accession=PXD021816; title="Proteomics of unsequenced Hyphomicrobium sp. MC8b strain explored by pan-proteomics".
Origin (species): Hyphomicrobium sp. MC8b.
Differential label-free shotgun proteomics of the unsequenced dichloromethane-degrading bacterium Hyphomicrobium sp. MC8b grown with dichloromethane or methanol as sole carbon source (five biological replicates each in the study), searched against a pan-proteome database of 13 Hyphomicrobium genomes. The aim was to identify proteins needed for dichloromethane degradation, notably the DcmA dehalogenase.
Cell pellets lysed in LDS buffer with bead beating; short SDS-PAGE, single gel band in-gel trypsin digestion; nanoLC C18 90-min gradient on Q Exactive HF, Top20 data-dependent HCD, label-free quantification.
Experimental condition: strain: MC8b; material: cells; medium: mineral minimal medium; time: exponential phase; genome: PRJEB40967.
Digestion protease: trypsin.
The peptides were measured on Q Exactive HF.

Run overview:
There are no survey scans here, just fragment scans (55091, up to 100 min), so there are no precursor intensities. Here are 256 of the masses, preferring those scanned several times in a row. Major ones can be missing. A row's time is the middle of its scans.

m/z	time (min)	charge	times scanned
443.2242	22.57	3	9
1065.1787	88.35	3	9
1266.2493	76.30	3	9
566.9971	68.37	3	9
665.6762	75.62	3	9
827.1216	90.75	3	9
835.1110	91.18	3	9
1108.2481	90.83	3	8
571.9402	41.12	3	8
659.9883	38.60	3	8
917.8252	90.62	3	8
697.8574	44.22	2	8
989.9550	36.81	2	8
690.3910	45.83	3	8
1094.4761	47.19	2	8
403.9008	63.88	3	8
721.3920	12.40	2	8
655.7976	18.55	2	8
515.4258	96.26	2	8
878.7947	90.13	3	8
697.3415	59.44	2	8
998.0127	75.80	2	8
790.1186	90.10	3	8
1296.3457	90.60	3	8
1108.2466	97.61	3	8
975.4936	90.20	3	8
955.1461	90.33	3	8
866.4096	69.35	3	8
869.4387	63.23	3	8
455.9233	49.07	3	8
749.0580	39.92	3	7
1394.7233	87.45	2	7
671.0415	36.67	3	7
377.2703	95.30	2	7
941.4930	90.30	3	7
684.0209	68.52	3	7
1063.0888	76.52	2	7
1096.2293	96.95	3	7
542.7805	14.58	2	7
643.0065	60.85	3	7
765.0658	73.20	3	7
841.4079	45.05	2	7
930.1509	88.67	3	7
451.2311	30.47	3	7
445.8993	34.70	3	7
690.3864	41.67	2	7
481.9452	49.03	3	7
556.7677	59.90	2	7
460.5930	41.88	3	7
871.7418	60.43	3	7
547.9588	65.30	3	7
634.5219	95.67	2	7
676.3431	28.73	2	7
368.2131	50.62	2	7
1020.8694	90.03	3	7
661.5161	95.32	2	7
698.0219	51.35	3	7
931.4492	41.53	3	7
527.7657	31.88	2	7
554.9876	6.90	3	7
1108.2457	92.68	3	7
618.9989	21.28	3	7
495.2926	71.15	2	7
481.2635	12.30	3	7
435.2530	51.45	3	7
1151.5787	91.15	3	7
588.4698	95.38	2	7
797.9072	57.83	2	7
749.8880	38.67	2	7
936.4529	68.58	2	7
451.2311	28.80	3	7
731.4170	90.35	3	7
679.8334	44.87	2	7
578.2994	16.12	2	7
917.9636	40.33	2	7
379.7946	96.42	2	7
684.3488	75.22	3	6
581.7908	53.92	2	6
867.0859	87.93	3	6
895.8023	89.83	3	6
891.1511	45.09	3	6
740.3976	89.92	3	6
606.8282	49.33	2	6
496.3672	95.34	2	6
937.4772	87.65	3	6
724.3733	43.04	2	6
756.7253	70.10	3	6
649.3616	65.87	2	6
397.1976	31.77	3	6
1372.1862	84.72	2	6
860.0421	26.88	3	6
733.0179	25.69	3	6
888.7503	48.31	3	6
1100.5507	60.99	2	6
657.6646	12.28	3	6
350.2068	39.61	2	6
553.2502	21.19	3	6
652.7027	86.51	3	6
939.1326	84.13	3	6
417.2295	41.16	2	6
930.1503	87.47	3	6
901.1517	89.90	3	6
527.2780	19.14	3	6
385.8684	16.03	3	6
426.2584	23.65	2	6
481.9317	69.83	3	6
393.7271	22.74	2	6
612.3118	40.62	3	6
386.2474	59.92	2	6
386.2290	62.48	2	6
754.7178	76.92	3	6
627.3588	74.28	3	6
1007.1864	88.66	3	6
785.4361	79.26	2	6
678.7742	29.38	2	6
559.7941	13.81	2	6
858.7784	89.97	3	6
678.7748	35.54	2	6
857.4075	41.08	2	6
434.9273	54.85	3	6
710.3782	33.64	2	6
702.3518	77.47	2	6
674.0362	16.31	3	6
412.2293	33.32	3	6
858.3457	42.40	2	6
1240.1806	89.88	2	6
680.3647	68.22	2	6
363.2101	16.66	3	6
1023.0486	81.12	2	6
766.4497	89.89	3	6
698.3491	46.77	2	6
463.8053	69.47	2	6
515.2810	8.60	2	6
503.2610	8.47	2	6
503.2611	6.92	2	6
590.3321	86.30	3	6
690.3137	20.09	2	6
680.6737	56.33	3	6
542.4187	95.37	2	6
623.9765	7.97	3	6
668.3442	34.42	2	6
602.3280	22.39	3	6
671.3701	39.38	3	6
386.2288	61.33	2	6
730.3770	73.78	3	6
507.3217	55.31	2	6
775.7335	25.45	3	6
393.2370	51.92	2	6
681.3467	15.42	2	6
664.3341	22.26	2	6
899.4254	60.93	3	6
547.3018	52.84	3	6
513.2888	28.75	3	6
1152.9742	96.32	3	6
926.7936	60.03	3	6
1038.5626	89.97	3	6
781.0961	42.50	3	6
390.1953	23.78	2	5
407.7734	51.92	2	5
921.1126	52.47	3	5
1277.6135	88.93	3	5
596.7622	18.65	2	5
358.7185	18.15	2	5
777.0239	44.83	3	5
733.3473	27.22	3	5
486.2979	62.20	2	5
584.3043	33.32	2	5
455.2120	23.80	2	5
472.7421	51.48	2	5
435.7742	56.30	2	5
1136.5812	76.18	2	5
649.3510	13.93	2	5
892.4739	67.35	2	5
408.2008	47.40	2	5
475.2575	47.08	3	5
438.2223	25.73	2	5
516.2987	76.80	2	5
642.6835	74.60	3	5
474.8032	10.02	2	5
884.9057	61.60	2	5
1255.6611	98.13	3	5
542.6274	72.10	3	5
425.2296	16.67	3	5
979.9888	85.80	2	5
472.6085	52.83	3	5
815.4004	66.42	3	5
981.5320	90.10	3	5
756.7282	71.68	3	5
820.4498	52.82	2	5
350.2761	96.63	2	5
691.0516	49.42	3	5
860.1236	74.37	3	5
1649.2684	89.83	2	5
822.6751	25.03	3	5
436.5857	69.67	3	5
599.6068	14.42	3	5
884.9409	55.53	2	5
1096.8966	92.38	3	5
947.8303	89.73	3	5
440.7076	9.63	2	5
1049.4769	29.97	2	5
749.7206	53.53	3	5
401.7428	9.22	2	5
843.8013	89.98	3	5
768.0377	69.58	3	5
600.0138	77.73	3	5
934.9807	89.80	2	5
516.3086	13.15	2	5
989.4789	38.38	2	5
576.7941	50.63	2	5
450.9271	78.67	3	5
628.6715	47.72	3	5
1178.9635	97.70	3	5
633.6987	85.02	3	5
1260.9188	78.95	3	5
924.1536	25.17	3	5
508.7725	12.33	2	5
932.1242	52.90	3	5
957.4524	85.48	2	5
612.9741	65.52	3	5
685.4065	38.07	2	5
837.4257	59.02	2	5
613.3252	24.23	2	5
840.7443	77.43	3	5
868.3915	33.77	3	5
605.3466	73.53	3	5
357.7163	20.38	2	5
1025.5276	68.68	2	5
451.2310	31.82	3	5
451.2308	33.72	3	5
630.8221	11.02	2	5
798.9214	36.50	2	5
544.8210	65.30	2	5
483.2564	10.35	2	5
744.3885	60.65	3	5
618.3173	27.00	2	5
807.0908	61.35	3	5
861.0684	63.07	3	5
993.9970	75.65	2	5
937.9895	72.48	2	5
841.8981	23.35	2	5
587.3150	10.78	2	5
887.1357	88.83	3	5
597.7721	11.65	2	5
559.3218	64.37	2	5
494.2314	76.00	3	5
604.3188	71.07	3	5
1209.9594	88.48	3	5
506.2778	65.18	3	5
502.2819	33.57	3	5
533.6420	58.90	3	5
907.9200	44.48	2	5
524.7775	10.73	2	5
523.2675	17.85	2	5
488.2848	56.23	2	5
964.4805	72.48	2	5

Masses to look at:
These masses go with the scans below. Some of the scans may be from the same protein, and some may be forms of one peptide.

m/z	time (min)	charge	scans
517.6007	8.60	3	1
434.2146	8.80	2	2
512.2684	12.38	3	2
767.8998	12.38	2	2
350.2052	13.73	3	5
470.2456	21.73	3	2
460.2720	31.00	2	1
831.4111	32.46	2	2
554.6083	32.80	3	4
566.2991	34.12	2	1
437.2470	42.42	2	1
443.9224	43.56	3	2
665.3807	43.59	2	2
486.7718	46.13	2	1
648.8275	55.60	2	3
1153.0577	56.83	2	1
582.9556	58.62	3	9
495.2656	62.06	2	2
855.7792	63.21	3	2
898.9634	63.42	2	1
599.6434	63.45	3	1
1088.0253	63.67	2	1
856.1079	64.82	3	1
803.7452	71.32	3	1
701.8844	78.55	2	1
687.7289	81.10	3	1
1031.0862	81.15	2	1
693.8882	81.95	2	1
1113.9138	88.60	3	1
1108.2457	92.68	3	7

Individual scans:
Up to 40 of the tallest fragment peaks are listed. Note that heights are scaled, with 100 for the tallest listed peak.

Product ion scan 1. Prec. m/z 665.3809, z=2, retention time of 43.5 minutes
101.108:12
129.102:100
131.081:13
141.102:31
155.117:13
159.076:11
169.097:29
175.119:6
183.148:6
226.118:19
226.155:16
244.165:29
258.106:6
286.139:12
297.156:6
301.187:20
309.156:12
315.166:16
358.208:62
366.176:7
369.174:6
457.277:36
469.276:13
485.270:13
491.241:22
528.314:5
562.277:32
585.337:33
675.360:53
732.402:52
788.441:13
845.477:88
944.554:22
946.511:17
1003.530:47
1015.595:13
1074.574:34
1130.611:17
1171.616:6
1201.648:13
Suggested sequence: KADAVIFGAVGGPK
Chance of being right: 99%
Fragment matches: a1 = 101.108, y1-18 = 129.102, y2-18 = 226.155, y2 = 244.165, int ADA = 258.106, int DAV = 286.139, b3-18 = 297.156, y3 = 301.187, b3 = 315.166, y4 = 358.208, b4-17 = 369.174, y5 = 457.277, b5 = 485.270, y6 = 528.314, y7 = 585.337, y8 = 732.402, y10 = 944.554, y11 = 1015.595, y12 = 1130.611, y13 = 1201.648

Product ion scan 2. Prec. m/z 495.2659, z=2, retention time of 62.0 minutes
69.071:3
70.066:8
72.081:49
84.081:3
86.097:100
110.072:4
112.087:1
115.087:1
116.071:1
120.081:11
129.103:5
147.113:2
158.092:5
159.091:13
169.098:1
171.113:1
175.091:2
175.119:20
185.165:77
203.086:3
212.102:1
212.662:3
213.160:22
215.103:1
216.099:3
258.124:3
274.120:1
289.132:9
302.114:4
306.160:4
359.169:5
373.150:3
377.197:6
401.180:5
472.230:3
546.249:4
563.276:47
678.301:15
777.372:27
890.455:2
Suggested sequence: IVVDWAMR
Chance of being right: 99%
Fragment matches: immonium V = 72.081, immonium L/I = 86.097, immonium R-17 = 112.087, y1-17 = 158.092, immonium W = 159.091, int AM-28 = 175.091, y1 = 175.119, a2 = 185.165, int AM = 203.086, b2 = 213.160, int VD = 215.103, int WA = 258.124, int DW-28 = 274.120, y2-17 = 289.132, int DW = 302.114, y2 = 306.160, int DWA = 373.150, y3 = 377.197, int VDW = 401.180, y4-17 = 546.249, y4 = 563.276, y5 = 678.301, y6 = 777.372

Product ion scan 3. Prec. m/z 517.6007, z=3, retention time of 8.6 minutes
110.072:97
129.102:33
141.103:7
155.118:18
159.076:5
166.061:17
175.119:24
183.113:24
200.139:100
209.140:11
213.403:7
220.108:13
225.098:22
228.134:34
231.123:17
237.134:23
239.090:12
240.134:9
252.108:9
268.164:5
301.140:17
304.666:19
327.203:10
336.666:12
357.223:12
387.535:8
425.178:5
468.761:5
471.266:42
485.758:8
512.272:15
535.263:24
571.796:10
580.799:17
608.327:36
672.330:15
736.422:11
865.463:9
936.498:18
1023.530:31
Suggested sequence: NLVHSAEKHNVM(+15.99)R
Chance of being right: 90%
Fragment matches: immonium H = 110.072, y1 = 175.119, a2 = 200.139, b2 = 228.134, y5-64^2 = 304.666, b3 = 327.203, y5^2 = 336.666, y3-64 = 357.223, int HSAE = 425.178, y4-64 = 471.266, y4 = 535.263, y5-64 = 608.327, y5 = 672.330, y6-64 = 736.422, y7-64 = 865.463, y8-64 = 936.498, y9-64 = 1023.530

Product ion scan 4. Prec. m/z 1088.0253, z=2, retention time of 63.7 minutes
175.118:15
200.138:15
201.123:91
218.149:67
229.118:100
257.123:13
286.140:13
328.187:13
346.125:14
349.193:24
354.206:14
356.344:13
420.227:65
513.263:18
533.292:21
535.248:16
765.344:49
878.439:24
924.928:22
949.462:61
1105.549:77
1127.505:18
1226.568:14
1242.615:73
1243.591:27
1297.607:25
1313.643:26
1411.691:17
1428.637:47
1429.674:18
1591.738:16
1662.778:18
Suggested sequence: DLVGGAAYDAHGVAITDEAMAK
Chance of being right: 98%
Fragment matches: y2-18 = 200.138, a2 = 201.123, y2 = 218.149, b2 = 229.118, int GGAA = 257.123, b3 = 328.187, int TDE = 346.125, y3 = 349.193, y4 = 420.227, b6 = 513.263, y7 = 765.344, y8 = 878.439, y9 = 949.462, y11 = 1105.549, b12 = 1127.505, b13 = 1226.568, y12 = 1242.615, b14 = 1297.607, y13 = 1313.643, y15 = 1591.738, y16 = 1662.778

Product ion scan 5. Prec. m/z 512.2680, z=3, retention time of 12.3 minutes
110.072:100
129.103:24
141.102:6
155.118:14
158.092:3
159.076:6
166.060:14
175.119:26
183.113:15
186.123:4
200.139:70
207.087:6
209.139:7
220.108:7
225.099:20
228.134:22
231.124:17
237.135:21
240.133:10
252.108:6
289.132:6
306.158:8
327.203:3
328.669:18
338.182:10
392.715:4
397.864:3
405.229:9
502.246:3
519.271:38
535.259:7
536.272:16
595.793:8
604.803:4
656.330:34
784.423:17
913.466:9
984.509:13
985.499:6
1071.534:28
Against scan 3, the neutral mass is about 16.00 Da lighter. Shared peaks include that scan's b2, b3 and y1. Moved by the same mass, divided by the ion's charge: that scan's y4 to 519.271, y5 to 656.330, y5^2 to 328.669.
Suggested sequence: NLVHSAEKHNVMR
Chance of being right: 99%
Fragment matches: immonium H = 110.072, y1-17 = 158.092, int SA = 159.076, y1 = 175.119, a2 = 200.139, int HS-18 = 207.087, int VH-28 = 209.139, int HS = 225.099, b2 = 228.134, int VH = 237.135, int HN = 252.108, y2-17 = 289.132, y2 = 306.158, b3 = 327.203, y5^2 = 328.669, y6^2 = 392.715, y3 = 405.229, y4-17 = 502.246, y4 = 519.271, y9^2 = 536.272, y10-18^2 = 595.793, y10^2 = 604.803, y5 = 656.330, y6 = 784.423, y7 = 913.466, y8 = 984.509, y9 = 1071.534

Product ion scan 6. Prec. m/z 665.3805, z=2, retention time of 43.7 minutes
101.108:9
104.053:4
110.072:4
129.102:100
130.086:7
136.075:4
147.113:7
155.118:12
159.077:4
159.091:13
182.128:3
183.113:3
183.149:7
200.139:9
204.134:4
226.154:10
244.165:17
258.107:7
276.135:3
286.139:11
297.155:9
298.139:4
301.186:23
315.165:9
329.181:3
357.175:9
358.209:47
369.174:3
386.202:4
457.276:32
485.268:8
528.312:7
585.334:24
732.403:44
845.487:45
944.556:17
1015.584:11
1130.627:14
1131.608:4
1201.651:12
Same precursor as scan 1 and at about the same time. The peaks in common include scan 1's y5, y6, y7, y8, y10, y11, y12 and y13.
Suggested sequence: KADAVIFGAVGGPK
Chance of being right: 99%
Fragment matches: a1 = 101.108, y1-18 = 129.102, y1-17 = 130.086, y1 = 147.113, b2-18 = 182.128, b2-17 = 183.113, b2 = 200.139, y2-18 = 226.154, y2 = 244.165, int ADA = 258.107, int FGA = 276.135, int DAV = 286.139, b3-18 = 297.155, b3-17 = 298.139, y3 = 301.186, b3 = 315.165, int ADAV = 357.175, y4 = 358.209, b4-17 = 369.174, b4 = 386.202, y5 = 457.276, b5 = 485.268, y6 = 528.312, y7 = 585.334, y8 = 732.403, y9 = 845.487, y10 = 944.556, y11 = 1015.584, y12 = 1130.627, y13 = 1201.651

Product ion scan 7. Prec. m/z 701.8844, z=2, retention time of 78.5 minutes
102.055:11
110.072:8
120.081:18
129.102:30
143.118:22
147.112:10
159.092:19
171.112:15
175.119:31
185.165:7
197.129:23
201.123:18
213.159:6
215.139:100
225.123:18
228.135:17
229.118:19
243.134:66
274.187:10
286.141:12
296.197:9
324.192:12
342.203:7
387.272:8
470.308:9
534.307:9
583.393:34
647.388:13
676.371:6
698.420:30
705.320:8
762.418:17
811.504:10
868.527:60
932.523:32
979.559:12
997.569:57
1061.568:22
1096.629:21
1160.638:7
Suggested sequence: ELVEGLDIM(+15.99)IVR
Chance of being right: 99%
Fragment matches: a1 = 102.055, int GL-28 = 143.118, int GL = 171.112, y1 = 175.119, int LV-28 = 185.165, int VE-28 = 201.123, int LV = 213.159, a2 = 215.139, b2-18 = 225.123, int VE = 229.118, b2 = 243.134, y2 = 274.187, int VEG = 286.141, b3-18 = 324.192, b3 = 342.203, y3 = 387.272, y4-64 = 470.308, y4 = 534.307, y5-64 = 583.393, y5 = 647.388, y6-64 = 698.420, y6 = 762.418, y7-64 = 811.504, y8-64 = 868.527, y8 = 932.523, y9-64 = 997.569, y9 = 1061.568, y10-64 = 1096.629, y10 = 1160.638

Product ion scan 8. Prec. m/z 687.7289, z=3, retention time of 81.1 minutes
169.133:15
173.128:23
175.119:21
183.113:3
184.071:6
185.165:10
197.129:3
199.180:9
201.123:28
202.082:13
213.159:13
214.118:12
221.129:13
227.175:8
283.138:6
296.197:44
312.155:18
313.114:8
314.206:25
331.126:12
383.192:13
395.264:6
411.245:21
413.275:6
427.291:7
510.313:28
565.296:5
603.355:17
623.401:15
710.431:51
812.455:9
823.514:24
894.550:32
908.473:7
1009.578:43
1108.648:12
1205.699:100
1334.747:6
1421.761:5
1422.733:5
Suggested sequence: LSILVNSEPVDALSIVVHR
Chance of being right: 99%
Fragment matches: int PV-28 = 169.133, a2 = 173.128, y1 = 175.119, b2-18 = 183.113, int NS-18 = 184.071, int LV-28 = 185.165, int PV = 197.129, int IL-28 = 199.180, b2 = 201.123, int NS = 202.082, int LV = 213.159, int VN = 214.118, int IL = 227.175, b3-18 = 296.197, int PVD = 312.155, int NSE-18 = 313.114, b3 = 314.206, int NSE = 331.126, int PVDA = 383.192, y3 = 411.245, int SILV = 413.275, b4 = 427.291, y4 = 510.313, y11^2 = 603.355, y5 = 623.401, y6 = 710.431, y7 = 823.514, y8 = 894.550, y9 = 1009.578, y10 = 1108.648, y11 = 1205.699, y12 = 1334.747, y13 = 1421.761

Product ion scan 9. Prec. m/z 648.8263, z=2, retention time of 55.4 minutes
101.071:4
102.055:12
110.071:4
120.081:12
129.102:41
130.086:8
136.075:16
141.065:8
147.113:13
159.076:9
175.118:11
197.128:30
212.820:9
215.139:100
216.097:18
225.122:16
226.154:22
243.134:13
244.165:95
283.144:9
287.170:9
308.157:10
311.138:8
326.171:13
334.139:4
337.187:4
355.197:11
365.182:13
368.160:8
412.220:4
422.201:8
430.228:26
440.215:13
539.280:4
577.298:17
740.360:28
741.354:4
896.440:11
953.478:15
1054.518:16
Suggested sequence: ELTGGVYFGEPK
Chance of being right: 99%
Fragment matches: a1 = 102.055, immonium F = 120.081, y1-18 = 129.102, y1-17 = 130.086, immonium Y = 136.075, int TG-18 = 141.065, y1 = 147.113, int TG = 159.076, a2 = 215.139, int TGG = 216.097, b2-18 = 225.122, y2-18 = 226.154, b2 = 243.134, y2 = 244.165, int YF-28 = 283.144, int YF = 311.138, b3-18 = 326.171, int FGE = 334.139, y3-18 = 355.197, int YFG = 368.160, y4-18 = 412.220, y4 = 430.228, b5-18 = 440.215, b6-18 = 539.280, y5 = 577.298, y6 = 740.360, y9 = 953.478, y10 = 1054.518

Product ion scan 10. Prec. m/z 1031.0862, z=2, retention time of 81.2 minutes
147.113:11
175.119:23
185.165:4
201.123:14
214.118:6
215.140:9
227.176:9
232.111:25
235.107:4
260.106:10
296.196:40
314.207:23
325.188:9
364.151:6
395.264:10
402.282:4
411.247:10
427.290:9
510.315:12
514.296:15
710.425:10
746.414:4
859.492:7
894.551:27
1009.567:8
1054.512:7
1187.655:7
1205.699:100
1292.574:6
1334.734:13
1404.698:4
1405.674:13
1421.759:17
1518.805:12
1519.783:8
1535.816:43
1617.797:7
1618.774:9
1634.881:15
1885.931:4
Same neutral mass as scan 8, in a different charge state and at about the same time. Recurring here: scan 8's y3, y4, y6, y8, y9, y11, y12 and y13.
Suggested sequence: LSILVNSEPVDALSIVVHR
Chance of being right: 99%
Fragment matches: y1 = 175.119, b2 = 201.123, int VN = 214.118, int IL = 227.176, b3-18 = 296.196, b3 = 314.207, y3 = 411.247, b4 = 427.290, y4 = 510.315, y6 = 710.425, y8 = 894.551, y9 = 1009.567, y11 = 1205.699, y12 = 1334.734, y13 = 1421.759, y14-17 = 1518.805, y14 = 1535.816, y15 = 1634.881

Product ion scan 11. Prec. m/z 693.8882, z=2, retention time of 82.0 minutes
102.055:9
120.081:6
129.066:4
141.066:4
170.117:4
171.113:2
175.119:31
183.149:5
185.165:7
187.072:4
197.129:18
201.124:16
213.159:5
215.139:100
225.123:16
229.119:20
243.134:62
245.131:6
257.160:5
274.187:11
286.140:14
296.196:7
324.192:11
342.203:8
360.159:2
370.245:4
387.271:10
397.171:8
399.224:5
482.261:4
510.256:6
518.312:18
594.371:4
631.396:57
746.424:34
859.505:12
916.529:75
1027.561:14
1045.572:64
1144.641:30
Compared with scan 7, this peptide measures about 15.99 Da lighter. Shared peaks include that scan's b2, b3, y1, y2 and y3. Shifted by that mass: that scan's y4 to 518.312, y5 to 631.396, y6 to 746.424, y8 to 916.529, y9 to 1045.572.
Suggested sequence: ELVEGLDIMIVR
Chance of being right: 99%
Fragment matches: a1 = 102.055, int GL = 171.113, y1 = 175.119, int LV-28 = 185.165, int EG = 187.072, int VE-28 = 201.124, int LV = 213.159, a2 = 215.139, b2-18 = 225.123, int VE = 229.119, b2 = 243.134, int IM = 245.131, y2-17 = 257.160, y2 = 274.187, int VEG = 286.140, b3-18 = 324.192, b3 = 342.203, int DIM = 360.159, y3-17 = 370.245, y3 = 387.271, int LVEG = 399.224, b5-18 = 510.256, y4 = 518.312, y5 = 631.396, y6 = 746.424, y7 = 859.505, y8 = 916.529, y9-18 = 1027.561, y9 = 1045.572, y10 = 1144.641

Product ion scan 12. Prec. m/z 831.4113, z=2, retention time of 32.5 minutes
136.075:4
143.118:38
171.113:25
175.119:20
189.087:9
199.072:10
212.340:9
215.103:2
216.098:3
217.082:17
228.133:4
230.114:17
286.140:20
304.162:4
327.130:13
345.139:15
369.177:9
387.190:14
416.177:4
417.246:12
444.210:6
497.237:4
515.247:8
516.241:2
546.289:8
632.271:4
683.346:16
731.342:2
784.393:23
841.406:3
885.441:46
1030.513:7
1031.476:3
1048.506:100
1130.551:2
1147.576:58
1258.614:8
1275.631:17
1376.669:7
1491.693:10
Suggested sequence: AVDTQVYTTHEIER
Chance of being right: 99%
Fragment matches: immonium Y = 136.075, a2 = 143.118, b2 = 171.113, y1 = 175.119, int DT-28 = 189.087, int DT-18 = 199.072, int VD = 215.103, int DT = 217.082, int QV = 228.133, int TQ = 230.114, b3 = 286.140, y2 = 304.162, int DTQ-18 = 327.130, int DTQ = 345.139, b4-18 = 369.177, b4 = 387.190, y3 = 417.246, int VDTQ = 444.210, b5-18 = 497.237, b5 = 515.247, y8-17^2 = 516.241, y4 = 546.289, y5 = 683.346, y6 = 784.393, y7 = 885.441, y8-17 = 1031.476, y8 = 1048.506, y9-17 = 1130.551, y9 = 1147.576, y10-17 = 1258.614, y10 = 1275.631, y11 = 1376.669, y12 = 1491.693

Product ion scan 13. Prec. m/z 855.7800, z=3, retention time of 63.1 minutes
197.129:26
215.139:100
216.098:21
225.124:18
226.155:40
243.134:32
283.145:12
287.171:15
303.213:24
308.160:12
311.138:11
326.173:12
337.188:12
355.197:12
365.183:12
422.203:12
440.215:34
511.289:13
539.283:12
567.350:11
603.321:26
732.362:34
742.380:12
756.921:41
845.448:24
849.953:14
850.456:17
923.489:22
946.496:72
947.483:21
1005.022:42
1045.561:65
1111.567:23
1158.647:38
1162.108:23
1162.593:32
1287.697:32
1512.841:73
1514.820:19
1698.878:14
Suggested sequence: ELTGGVYFGEPKEIVTLENGEKR
Chance of being right: 99%
Fragment matches: a2 = 215.139, int TGG = 216.098, b2-18 = 225.124, int PK = 226.155, b2 = 243.134, int YF-28 = 283.145, y2 = 303.213, int YF = 311.138, b3-18 = 326.173, int EPK-18 = 337.188, int EPK = 355.197, b5-18 = 440.215, b6-18 = 539.283, int PKEIV = 567.350, y5 = 603.321, y6 = 732.362, y13^2 = 756.921, y7 = 845.448, y15^2 = 849.953, y15^2 M+1 = 850.456, y16^2 = 923.489, y8 = 946.496, y17^2 = 1005.022, y9 = 1045.561, y20^2 = 1111.567, y10 = 1158.647, y21^2 = 1162.108, y11 = 1287.697, y13 = 1512.841

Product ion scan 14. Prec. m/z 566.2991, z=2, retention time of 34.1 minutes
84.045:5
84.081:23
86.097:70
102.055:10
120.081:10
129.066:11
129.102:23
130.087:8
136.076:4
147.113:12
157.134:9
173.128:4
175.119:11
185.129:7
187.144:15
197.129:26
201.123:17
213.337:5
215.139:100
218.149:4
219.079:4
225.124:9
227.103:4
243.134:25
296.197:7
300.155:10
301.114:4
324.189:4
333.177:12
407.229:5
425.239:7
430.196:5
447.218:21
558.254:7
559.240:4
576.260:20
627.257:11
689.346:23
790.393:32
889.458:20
Suggested sequence: EIVTLENGEK
Chance of being right: 99%
Fragment matches: immonium E-18 = 84.045, immonium K-17 = 84.081, immonium L/I = 86.097, a1 = 102.055, y1-18 = 129.102, y1-17 = 130.087, y1 = 147.113, int VT-28 = 173.128, int VT = 201.123, a2 = 215.139, b2-18 = 225.124, b2 = 243.134, int ENG = 301.114, b3-18 = 324.189, y3 = 333.177, b4-18 = 425.239, y4-17 = 430.196, y4 = 447.218, y5-18 = 558.254, y5-17 = 559.240, y5 = 576.260, y6 = 689.346, y7 = 790.393, y8 = 889.458

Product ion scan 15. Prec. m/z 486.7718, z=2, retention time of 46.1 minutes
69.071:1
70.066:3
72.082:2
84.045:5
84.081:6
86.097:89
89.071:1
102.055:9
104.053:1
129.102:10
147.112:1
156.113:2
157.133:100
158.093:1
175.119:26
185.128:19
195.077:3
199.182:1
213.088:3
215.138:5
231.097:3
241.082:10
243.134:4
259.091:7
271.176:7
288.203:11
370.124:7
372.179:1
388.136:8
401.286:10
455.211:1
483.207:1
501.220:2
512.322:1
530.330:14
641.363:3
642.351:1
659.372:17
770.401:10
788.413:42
Suggested sequence: AIEEEILR
Chance of being right: 99%
Fragment matches: immonium E-18 = 84.045, immonium L/I = 86.097, immonium E = 102.055, a2 = 157.133, y1-17 = 158.093, y1 = 175.119, b2 = 185.128, int IE-28 = 215.138, int EE-28 = 231.097, int EE-18 = 241.082, int IE = 243.134, int EE = 259.091, y2-17 = 271.176, y2 = 288.203, int EEE-18 = 370.124, int IEE = 372.179, int EEE = 388.136, y3 = 401.286, int IEEE = 501.220, y4-18 = 512.322, y4 = 530.330, y5-18 = 641.363, y5-17 = 642.351, y5 = 659.372, y6-18 = 770.401, y6 = 788.413

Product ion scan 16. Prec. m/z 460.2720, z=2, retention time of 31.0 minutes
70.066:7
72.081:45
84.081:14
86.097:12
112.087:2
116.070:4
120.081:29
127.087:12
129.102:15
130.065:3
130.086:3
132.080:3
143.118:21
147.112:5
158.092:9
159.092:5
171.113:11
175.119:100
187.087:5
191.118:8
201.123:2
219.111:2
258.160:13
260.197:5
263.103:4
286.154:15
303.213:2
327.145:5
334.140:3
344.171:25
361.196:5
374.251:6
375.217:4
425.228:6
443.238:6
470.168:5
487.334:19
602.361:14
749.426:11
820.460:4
Suggested sequence: VAFDLARK
Chance of being right: 99%
Fragment matches: immonium V = 72.081, immonium K-17 = 84.081, immonium L/I = 86.097, immonium R-17 = 112.087, immonium F = 120.081, y1-18 = 129.102, y1-17 = 130.086, a2 = 143.118, y1 = 147.112, b2 = 171.113, y2 = 303.213, int AFD = 334.140, y3 = 374.251, y6^2 = 375.217, y4 = 487.334, y5 = 602.361, y6 = 749.426, y7 = 820.460

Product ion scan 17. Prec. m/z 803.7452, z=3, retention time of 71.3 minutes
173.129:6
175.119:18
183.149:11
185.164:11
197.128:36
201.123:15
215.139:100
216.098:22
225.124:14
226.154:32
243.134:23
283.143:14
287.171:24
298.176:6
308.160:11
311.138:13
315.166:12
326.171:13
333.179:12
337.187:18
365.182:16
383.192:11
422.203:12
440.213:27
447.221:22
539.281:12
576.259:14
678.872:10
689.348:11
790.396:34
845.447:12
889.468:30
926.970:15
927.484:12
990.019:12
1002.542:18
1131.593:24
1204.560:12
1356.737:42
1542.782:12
Against scan 13, this peptide measures about 156.10 Da lighter. The peaks in common include scan 13's b2. Moved by the same mass: that scan's y5 to 447.221 (y4 here), y6 to 576.259 (y5 here), y7 to 689.348 (y6 here), y8 to 790.396 (y7 here), y9 to 889.468 (y8 here).
Suggested sequence: ELTGGVYFGEPKEIVTLENGEK
Chance of being right: 99%
Fragment matches: int VT-28 = 173.129, int VT = 201.123, a2 = 215.139, int TGG = 216.098, b2-18 = 225.124, int PK = 226.154, b2 = 243.134, int YF-28 = 283.143, int YF = 311.138, y3-18 = 315.166, b3-18 = 326.171, y3 = 333.179, b4-18 = 383.192, b5-18 = 440.213, y4 = 447.221, b6-18 = 539.281, y5 = 576.259, y12^2 = 678.872, y6 = 689.348, y7 = 790.396, y15^2 = 845.447, y8 = 889.468, y16^2 = 926.970, y9 = 1002.542, y10 = 1131.593, y12 = 1356.737

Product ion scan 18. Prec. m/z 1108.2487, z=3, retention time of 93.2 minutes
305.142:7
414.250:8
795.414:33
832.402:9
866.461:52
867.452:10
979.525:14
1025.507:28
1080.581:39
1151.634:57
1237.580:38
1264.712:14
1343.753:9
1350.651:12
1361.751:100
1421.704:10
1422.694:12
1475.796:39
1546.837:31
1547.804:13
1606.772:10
Suggested sequence: ALYEPVHGSAPDIAGQGLANPIATIASFGMALR(+14.02)
Chance of being right: 80%
Lower-ranked matches: none of these (prob. 20%)
Fragment matches: y7 = 795.414, b17^2 = 832.402, y8 = 866.461, b8 = 867.452, y9 = 979.525, b10 = 1025.507, y10 = 1080.581, y11 = 1151.634, b12 = 1237.580, y12 = 1264.712, y13-18 = 1343.753, b13 = 1350.651, y13 = 1361.751, b14 = 1421.704, y14 = 1475.796, y15 = 1546.837, b16 = 1606.772

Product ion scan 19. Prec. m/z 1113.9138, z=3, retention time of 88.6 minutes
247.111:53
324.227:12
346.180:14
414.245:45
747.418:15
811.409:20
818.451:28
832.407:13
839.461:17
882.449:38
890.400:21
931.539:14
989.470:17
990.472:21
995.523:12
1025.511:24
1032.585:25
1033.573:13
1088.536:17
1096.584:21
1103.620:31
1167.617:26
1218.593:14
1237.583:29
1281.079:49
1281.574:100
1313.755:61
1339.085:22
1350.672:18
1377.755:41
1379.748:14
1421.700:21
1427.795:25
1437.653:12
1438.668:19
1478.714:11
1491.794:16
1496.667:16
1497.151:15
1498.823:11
Suggested sequence: ALYEPVHGSAPDIAGKGLANPIATIASFAM(+15.99)ALR at M+1
Chance of being right: 60%
Lower-ranked matches: ALYEPVHGSAPDIAGKGLAN(+0.98)PIATIASFAM(+15.99)ALR (prob. 30%)
Fragment matches, assuming the first: y7-64 = 747.418, y7 = 811.409, y8-64 = 818.451, y8 = 882.449, y9-64 = 931.539, y9 = 995.523, b10 = 1025.511, y10-64 = 1032.585, y10 = 1096.584, y11-64 = 1103.620, y11 = 1167.617, b12 = 1237.583, y13-64 = 1313.755, b13 = 1350.672, y13 = 1377.755, b14 = 1421.700, y14-64 = 1427.795, b15 = 1478.714, y14 = 1491.794

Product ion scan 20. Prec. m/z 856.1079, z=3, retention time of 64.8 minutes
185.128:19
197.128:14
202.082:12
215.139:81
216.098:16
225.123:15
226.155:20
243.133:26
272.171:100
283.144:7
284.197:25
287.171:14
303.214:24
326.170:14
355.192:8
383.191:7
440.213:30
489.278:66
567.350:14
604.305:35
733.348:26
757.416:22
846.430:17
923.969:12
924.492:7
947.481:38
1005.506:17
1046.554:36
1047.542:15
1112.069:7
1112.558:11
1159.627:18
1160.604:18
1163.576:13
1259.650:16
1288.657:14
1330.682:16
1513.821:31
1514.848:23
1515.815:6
Against scan 13, this peptide measures about 0.98 Da heavier. Shared peaks include scan 13's b2 and y2. Shifted by that mass: that scan's y5 to 604.305, y6 to 733.348, y7 to 846.430, y8 to 947.481, y9 to 1046.554.
Suggested sequence: ELTGGVYFGEPKEIVTLEN(+0.98)GEKR
Chance of being right: 99%
Fragment matches: a2 = 215.139, int TGG = 216.098, b2-18 = 225.123, int PK = 226.155, b2 = 243.133, y2 = 303.214, b3-18 = 326.170, b4-18 = 383.191, b5-18 = 440.213, y4 = 489.278, int PKEIV = 567.350, y5 = 604.305, y6 = 733.348, y13^2 = 757.416, y7 = 846.430, y16^2 = 923.969, y8 = 947.481, y17^2 = 1005.506, y9 = 1046.554, y20^2 = 1112.069, y10 = 1159.627, y11 = 1288.657, y13 = 1513.821

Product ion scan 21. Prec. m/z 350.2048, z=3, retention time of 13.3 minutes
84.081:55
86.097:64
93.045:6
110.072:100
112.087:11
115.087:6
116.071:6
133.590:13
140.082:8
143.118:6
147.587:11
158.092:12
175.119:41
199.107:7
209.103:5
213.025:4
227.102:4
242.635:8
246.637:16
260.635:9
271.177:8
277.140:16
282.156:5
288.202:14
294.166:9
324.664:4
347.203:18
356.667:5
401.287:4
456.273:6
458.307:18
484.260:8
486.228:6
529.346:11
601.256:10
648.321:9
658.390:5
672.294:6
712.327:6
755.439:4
Suggested sequence: HRPEAGLLR
Chance of being right: 99%
Fragment matches: immonium L/I = 86.097, immonium H = 110.072, immonium R-17 = 112.087, b2^2 = 147.587, y1-17 = 158.092, y1 = 175.119, int PE-28 = 199.107, int PE = 227.102, b4^2 = 260.635, y2-17 = 271.177, b2-17 = 277.140, y2 = 288.202, b2 = 294.166, b6^2 = 324.664, y3 = 401.287, y8^2 = 456.273, y4 = 458.307, y5 = 529.346, b6 = 648.321, y6 = 658.390, y7 = 755.439

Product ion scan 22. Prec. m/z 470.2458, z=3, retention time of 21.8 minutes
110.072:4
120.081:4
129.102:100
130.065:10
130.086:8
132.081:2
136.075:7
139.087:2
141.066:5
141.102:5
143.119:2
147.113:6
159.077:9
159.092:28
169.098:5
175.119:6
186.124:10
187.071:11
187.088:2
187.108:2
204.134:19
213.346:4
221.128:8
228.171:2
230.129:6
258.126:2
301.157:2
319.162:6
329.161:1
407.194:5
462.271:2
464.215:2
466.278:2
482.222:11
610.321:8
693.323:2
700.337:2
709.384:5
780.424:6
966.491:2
Suggested sequence: GKGEAWAVKYDGK
Chance of being right: 99%
Fragment matches: y1-18 = 129.102, y1-17 = 130.086, immonium Y = 136.075, y1 = 147.113, immonium W = 159.092, b2-17 = 169.098, b2 = 186.124, y2-17 = 187.108, y2 = 204.134, y3 = 319.162, int AWA = 329.161, int KYD = 407.194, int AVKY = 462.271, y4-18 = 464.215, y4 = 482.222, y5 = 610.321, b7 = 700.337, y6 = 709.384, y7 = 780.424, y8 = 966.491

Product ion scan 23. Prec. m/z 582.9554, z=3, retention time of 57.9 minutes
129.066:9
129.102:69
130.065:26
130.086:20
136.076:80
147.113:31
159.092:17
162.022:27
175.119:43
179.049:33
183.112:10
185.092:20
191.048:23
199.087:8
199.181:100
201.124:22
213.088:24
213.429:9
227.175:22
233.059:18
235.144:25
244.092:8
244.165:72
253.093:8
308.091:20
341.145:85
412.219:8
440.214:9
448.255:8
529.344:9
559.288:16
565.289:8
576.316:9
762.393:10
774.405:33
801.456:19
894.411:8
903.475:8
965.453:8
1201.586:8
Suggested sequence: none found

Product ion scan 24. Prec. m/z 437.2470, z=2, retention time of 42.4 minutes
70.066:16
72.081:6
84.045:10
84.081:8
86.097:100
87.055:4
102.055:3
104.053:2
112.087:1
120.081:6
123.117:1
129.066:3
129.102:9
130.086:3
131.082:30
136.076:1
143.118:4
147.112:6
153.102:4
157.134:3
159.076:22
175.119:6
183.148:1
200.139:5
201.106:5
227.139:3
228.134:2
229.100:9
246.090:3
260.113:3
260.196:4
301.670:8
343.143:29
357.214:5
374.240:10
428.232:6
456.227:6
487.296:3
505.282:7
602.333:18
Suggested sequence: SALPMNLK
Chance of being right: 99%
Fragment matches: immonium P = 70.066, immonium K-17 = 84.081, immonium L/I = 86.097, immonium N = 87.055, immonium M = 104.053, y1-18 = 129.102, y1-17 = 130.086, a2 = 131.082, y1 = 147.112, b2 = 159.076, int NL-28 = 200.139, int PM-28 = 201.106, int NL = 228.134, int PM = 229.100, int MN = 246.090, y2 = 260.196, y5^2 = 301.670, int PMN = 343.143, y3-17 = 357.214, y3 = 374.240, int LPMN = 456.227, y4 = 505.282, y5 = 602.333

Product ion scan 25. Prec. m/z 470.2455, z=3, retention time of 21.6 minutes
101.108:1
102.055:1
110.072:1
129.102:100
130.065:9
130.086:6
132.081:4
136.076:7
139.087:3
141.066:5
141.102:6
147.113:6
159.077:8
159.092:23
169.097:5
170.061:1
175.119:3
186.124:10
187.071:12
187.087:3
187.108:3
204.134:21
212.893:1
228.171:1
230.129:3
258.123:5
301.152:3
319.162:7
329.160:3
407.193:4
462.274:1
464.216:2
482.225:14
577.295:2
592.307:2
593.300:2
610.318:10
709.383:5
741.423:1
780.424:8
Same precursor as scan 22 and at about the same time. Shared peaks include scan 22's b2, y1, y2, y3, y4, y5, y6 and y7.
Suggested sequence: GKGEAWAVKYDGK
Chance of being right: 99%
Fragment matches: immonium K = 101.108, immonium E = 102.055, y1-18 = 129.102, y1-17 = 130.086, immonium Y = 136.076, y1 = 147.113, int GE-28 = 159.077, immonium W = 159.092, b2-17 = 169.097, b2 = 186.124, int GE = 187.071, y2-17 = 187.108, y2 = 204.134, int VK = 228.171, int AW-28 = 230.129, int AW = 258.123, y3-18 = 301.152, y3 = 319.162, int AWA = 329.160, int KYD = 407.193, int AVKY = 462.274, y4-18 = 464.216, y4 = 482.225, y5-18 = 592.307, y5 = 610.318, y6 = 709.383, y7 = 780.424

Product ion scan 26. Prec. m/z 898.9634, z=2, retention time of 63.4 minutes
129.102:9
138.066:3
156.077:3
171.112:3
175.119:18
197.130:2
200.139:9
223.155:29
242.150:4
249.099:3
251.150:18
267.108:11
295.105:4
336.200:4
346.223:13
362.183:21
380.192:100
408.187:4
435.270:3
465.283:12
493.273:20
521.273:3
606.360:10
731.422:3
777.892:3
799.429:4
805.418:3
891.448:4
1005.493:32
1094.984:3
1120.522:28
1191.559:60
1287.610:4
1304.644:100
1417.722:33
Suggested sequence: LEHILADNC(+57.02)AMQLIR
Chance of being right: 99%
Fragment matches: y1 = 175.119, int HI-28 = 223.155, int QL = 242.150, int EH-18 = 249.099, int HI = 251.150, int EH = 267.108, b3-18 = 362.183, b3 = 380.192, int HILA = 435.270, a4 = 465.283, b4 = 493.273, b5 = 606.360, y6 = 731.422, y13^2 = 777.892, y7 = 891.448, y8 = 1005.493, y9 = 1120.522, y10 = 1191.559, y11-17 = 1287.610, y11 = 1304.644, y12 = 1417.722

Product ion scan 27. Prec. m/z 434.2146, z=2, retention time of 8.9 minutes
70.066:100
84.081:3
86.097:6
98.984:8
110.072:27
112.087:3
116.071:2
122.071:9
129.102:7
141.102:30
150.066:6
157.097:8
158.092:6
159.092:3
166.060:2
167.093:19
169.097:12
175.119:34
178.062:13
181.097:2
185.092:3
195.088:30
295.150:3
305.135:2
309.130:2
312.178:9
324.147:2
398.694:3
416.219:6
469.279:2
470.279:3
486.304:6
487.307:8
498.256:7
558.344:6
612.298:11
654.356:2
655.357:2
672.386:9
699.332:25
Suggested sequence: not identified

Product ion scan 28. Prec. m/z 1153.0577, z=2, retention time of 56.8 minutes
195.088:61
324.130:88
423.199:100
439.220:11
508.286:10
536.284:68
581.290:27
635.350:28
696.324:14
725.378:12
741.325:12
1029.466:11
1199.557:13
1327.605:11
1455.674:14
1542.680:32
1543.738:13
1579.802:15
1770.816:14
Suggested sequence: unassigned

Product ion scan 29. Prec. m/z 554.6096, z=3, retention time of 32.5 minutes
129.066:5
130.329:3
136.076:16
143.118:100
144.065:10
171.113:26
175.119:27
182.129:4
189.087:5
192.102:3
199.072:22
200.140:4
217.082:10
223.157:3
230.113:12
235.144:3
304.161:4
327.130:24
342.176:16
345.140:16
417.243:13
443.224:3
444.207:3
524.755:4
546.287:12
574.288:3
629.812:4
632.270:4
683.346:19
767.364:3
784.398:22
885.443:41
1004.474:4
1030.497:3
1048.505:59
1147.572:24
Same neutral mass as scan 12, in a different charge state and at about the same time. Shared peaks include that scan's y2, y3, y4, y5, y6, y7, y8 and y9.
Suggested sequence: AVDTQVYTTHEIER
Chance of being right: 99%
Fragment matches: immonium Y = 136.076, a2 = 143.118, b2 = 171.113, y1 = 175.119, int DT-28 = 189.087, int DT-18 = 199.072, int DT = 217.082, int TQ = 230.113, y2 = 304.161, int DTQ-18 = 327.130, y5^2 = 342.176, int DTQ = 345.140, y3 = 417.243, y7^2 = 443.224, int VDTQ = 444.207, y8^2 = 524.755, y4 = 546.287, y9^2 = 574.288, y10-17^2 = 629.812, y5 = 683.346, y6-17 = 767.364, y6 = 784.398, y7 = 885.443, y8-18 = 1030.497, y8 = 1048.505, y9 = 1147.572

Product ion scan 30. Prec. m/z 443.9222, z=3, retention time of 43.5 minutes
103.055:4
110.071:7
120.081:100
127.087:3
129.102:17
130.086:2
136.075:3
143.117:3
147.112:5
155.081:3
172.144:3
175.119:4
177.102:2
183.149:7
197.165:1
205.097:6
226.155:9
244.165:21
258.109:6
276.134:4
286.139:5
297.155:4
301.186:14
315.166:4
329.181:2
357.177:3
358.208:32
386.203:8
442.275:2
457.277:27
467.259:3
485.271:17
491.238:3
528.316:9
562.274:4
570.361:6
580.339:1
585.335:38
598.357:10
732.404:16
The same neutral mass as scan 6, at another charge and at about the same time. The peaks in common include that scan's y1, y2, y3, y4, y5, y6, y7 and y8.
Suggested sequence: KADAVIFGAVGGPK
Chance of being right: 99%
Fragment matches: immonium F = 120.081, int GP-28 = 127.087, y1-18 = 129.102, y1-17 = 130.086, y1 = 147.112, int GP = 155.081, a2 = 172.144, int FG-28 = 177.102, int FG = 205.097, y2-18 = 226.155, y2 = 244.165, int ADA = 258.109, int FGA = 276.134, int DAV = 286.139, b3-18 = 297.155, y3 = 301.186, b3 = 315.166, int ADAV = 357.177, y4 = 358.208, b4 = 386.203, y5 = 457.277, b5-18 = 467.259, b5 = 485.271, y6 = 528.316, a6 = 570.361, b6-18 = 580.339, y7 = 585.335, b6 = 598.357, y8 = 732.404

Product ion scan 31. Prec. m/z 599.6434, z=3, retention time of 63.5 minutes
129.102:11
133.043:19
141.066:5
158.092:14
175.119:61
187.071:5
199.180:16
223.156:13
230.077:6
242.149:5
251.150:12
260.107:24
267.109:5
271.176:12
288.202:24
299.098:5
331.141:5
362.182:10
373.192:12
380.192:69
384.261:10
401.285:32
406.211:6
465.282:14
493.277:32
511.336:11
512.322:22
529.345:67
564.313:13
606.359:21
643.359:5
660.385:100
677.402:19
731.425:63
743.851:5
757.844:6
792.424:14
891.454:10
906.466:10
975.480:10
Same neutral mass as scan 26, at another charge and at about the same time. Shared peaks include that scan's b3, b4, b5, y1, y6 and y7.
Suggested sequence: LEHILADNC(+57.02)AMQLIR
Chance of being right: 99%
Fragment matches: immonium C(cam) = 133.043, y1-17 = 158.092, y1 = 175.119, int AD = 187.071, int HI-28 = 223.156, int DN = 230.077, int QL = 242.149, int HI = 251.150, int MQ = 260.107, int EH = 267.109, y2-17 = 271.176, y2 = 288.202, int AMQ = 331.141, b3-18 = 362.182, int MQL = 373.192, b3 = 380.192, y3-17 = 384.261, y3 = 401.285, a4 = 465.282, b4 = 493.277, y4-18 = 511.336, y4-17 = 512.322, y4 = 529.345, b5 = 606.359, y5-17 = 643.359, y5 = 660.385, b6 = 677.402, y6 = 731.425, b7 = 792.424, y7 = 891.454, b8 = 906.466

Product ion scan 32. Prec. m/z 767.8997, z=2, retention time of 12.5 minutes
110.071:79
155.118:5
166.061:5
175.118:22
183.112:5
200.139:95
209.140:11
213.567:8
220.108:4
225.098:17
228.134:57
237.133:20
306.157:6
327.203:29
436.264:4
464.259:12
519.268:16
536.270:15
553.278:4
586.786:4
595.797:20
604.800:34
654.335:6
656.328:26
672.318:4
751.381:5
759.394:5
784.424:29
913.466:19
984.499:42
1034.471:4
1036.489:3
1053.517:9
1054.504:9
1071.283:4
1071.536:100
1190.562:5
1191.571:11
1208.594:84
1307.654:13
Same neutral mass as scan 5, at another charge and at about the same time. The peaks in common include scan 5's y4, y5, y6, y7, y8, y9, y9^2 and y10^2.
Suggested sequence: NLVHSAEKHNVMR
Chance of being right: 99%
Fragment matches: immonium H = 110.071, y1 = 175.118, a2 = 200.139, int VH-28 = 209.140, int HS = 225.098, b2 = 228.134, int VH = 237.133, y2 = 306.157, b3 = 327.203, a4 = 436.264, b4 = 464.259, y4 = 519.268, y9^2 = 536.270, y10-18^2 = 595.797, y10^2 = 604.800, y11^2 = 654.335, y5 = 656.328, y6 = 784.424, y7 = 913.466, y8 = 984.499, y9-18 = 1053.517, y9-17 = 1054.504, y9 = 1071.536, y10-17 = 1191.571, y10 = 1208.594, y11 = 1307.654

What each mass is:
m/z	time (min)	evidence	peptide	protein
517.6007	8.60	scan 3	NLVHSAEKHNVM(+15.99)R	a variant or close relative of leuB
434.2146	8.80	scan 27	not assigned	-
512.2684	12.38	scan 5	NLVHSAEKHNVMR	a variant or close relative of leuB
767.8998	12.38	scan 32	NLVHSAEKHNVMR	a variant or close relative of leuB
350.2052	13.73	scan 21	HRPEAGLLR	leuB
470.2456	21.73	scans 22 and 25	GKGEAWAVKYDGK	-
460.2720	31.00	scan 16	VAFDLARK	leuB
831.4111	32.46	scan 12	AVDTQVYTTHEIER	leuB
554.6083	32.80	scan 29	AVDTQVYTTHEIER	leuB
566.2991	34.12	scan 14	EIVTLENGEK	leuB
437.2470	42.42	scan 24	SALPMNLK	Glutathione S-transferase (A0A1I7NLT2)
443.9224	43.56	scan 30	KADAVIFGAVGGPK	a variant or close relative of leuB
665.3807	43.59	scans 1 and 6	KADAVIFGAVGGPK	a variant or close relative of leuB
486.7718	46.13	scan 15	AIEEEILR	-
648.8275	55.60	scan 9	ELTGGVYFGEPK	leuB
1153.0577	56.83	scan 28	not assigned	-
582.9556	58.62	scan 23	not assigned	-
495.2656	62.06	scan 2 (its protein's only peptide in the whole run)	IVVDWAMR	hemH (rests on one peptide)
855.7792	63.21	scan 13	ELTGGVYFGEPKEIVTLENGEKR	leuB
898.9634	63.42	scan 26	LEHILADNC(+57.02)AMQLIR	leuB
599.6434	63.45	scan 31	LEHILADNC(+57.02)AMQLIR	leuB
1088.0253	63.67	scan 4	DLVGGAAYDAHGVAITDEAMAK	a variant or close relative of leuB
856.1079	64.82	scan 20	ELTGGVYFGEPKEIVTLEN(+0.98)GEKR	leuB
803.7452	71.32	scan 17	ELTGGVYFGEPKEIVTLENGEK	leuB
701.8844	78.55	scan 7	ELVEGLDIM(+15.99)IVR	leuB
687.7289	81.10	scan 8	LSILVNSEPVDALSIVVHR	-
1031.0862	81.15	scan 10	LSILVNSEPVDALSIVVHR	-
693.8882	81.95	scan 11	ELVEGLDIMIVR	leuB
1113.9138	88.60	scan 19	ALYEPVHGSAPDIAGKGLANPIATIASFAM(+15.99)ALR at M+1 (uncertain)	a variant or close relative of leuB
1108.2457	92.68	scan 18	ALYEPVHGSAPDIAGQGLANPIATIASFGMALR(+14.02) (uncertain)	leuB, if the peptide is right

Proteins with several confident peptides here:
- Scans 1, 3, 4, 5, 6, 7, 9, 11, 12, 13, 14, 16, 17, 19, 20, 21, 26, 29, 30, 31 and 32: 13 peptides of 3-isopropylmalate dehydrogenase (leuB, N0B7P7, Hyphomicrobium denitrificans) or of its close relatives. Scan 18 may belong here too.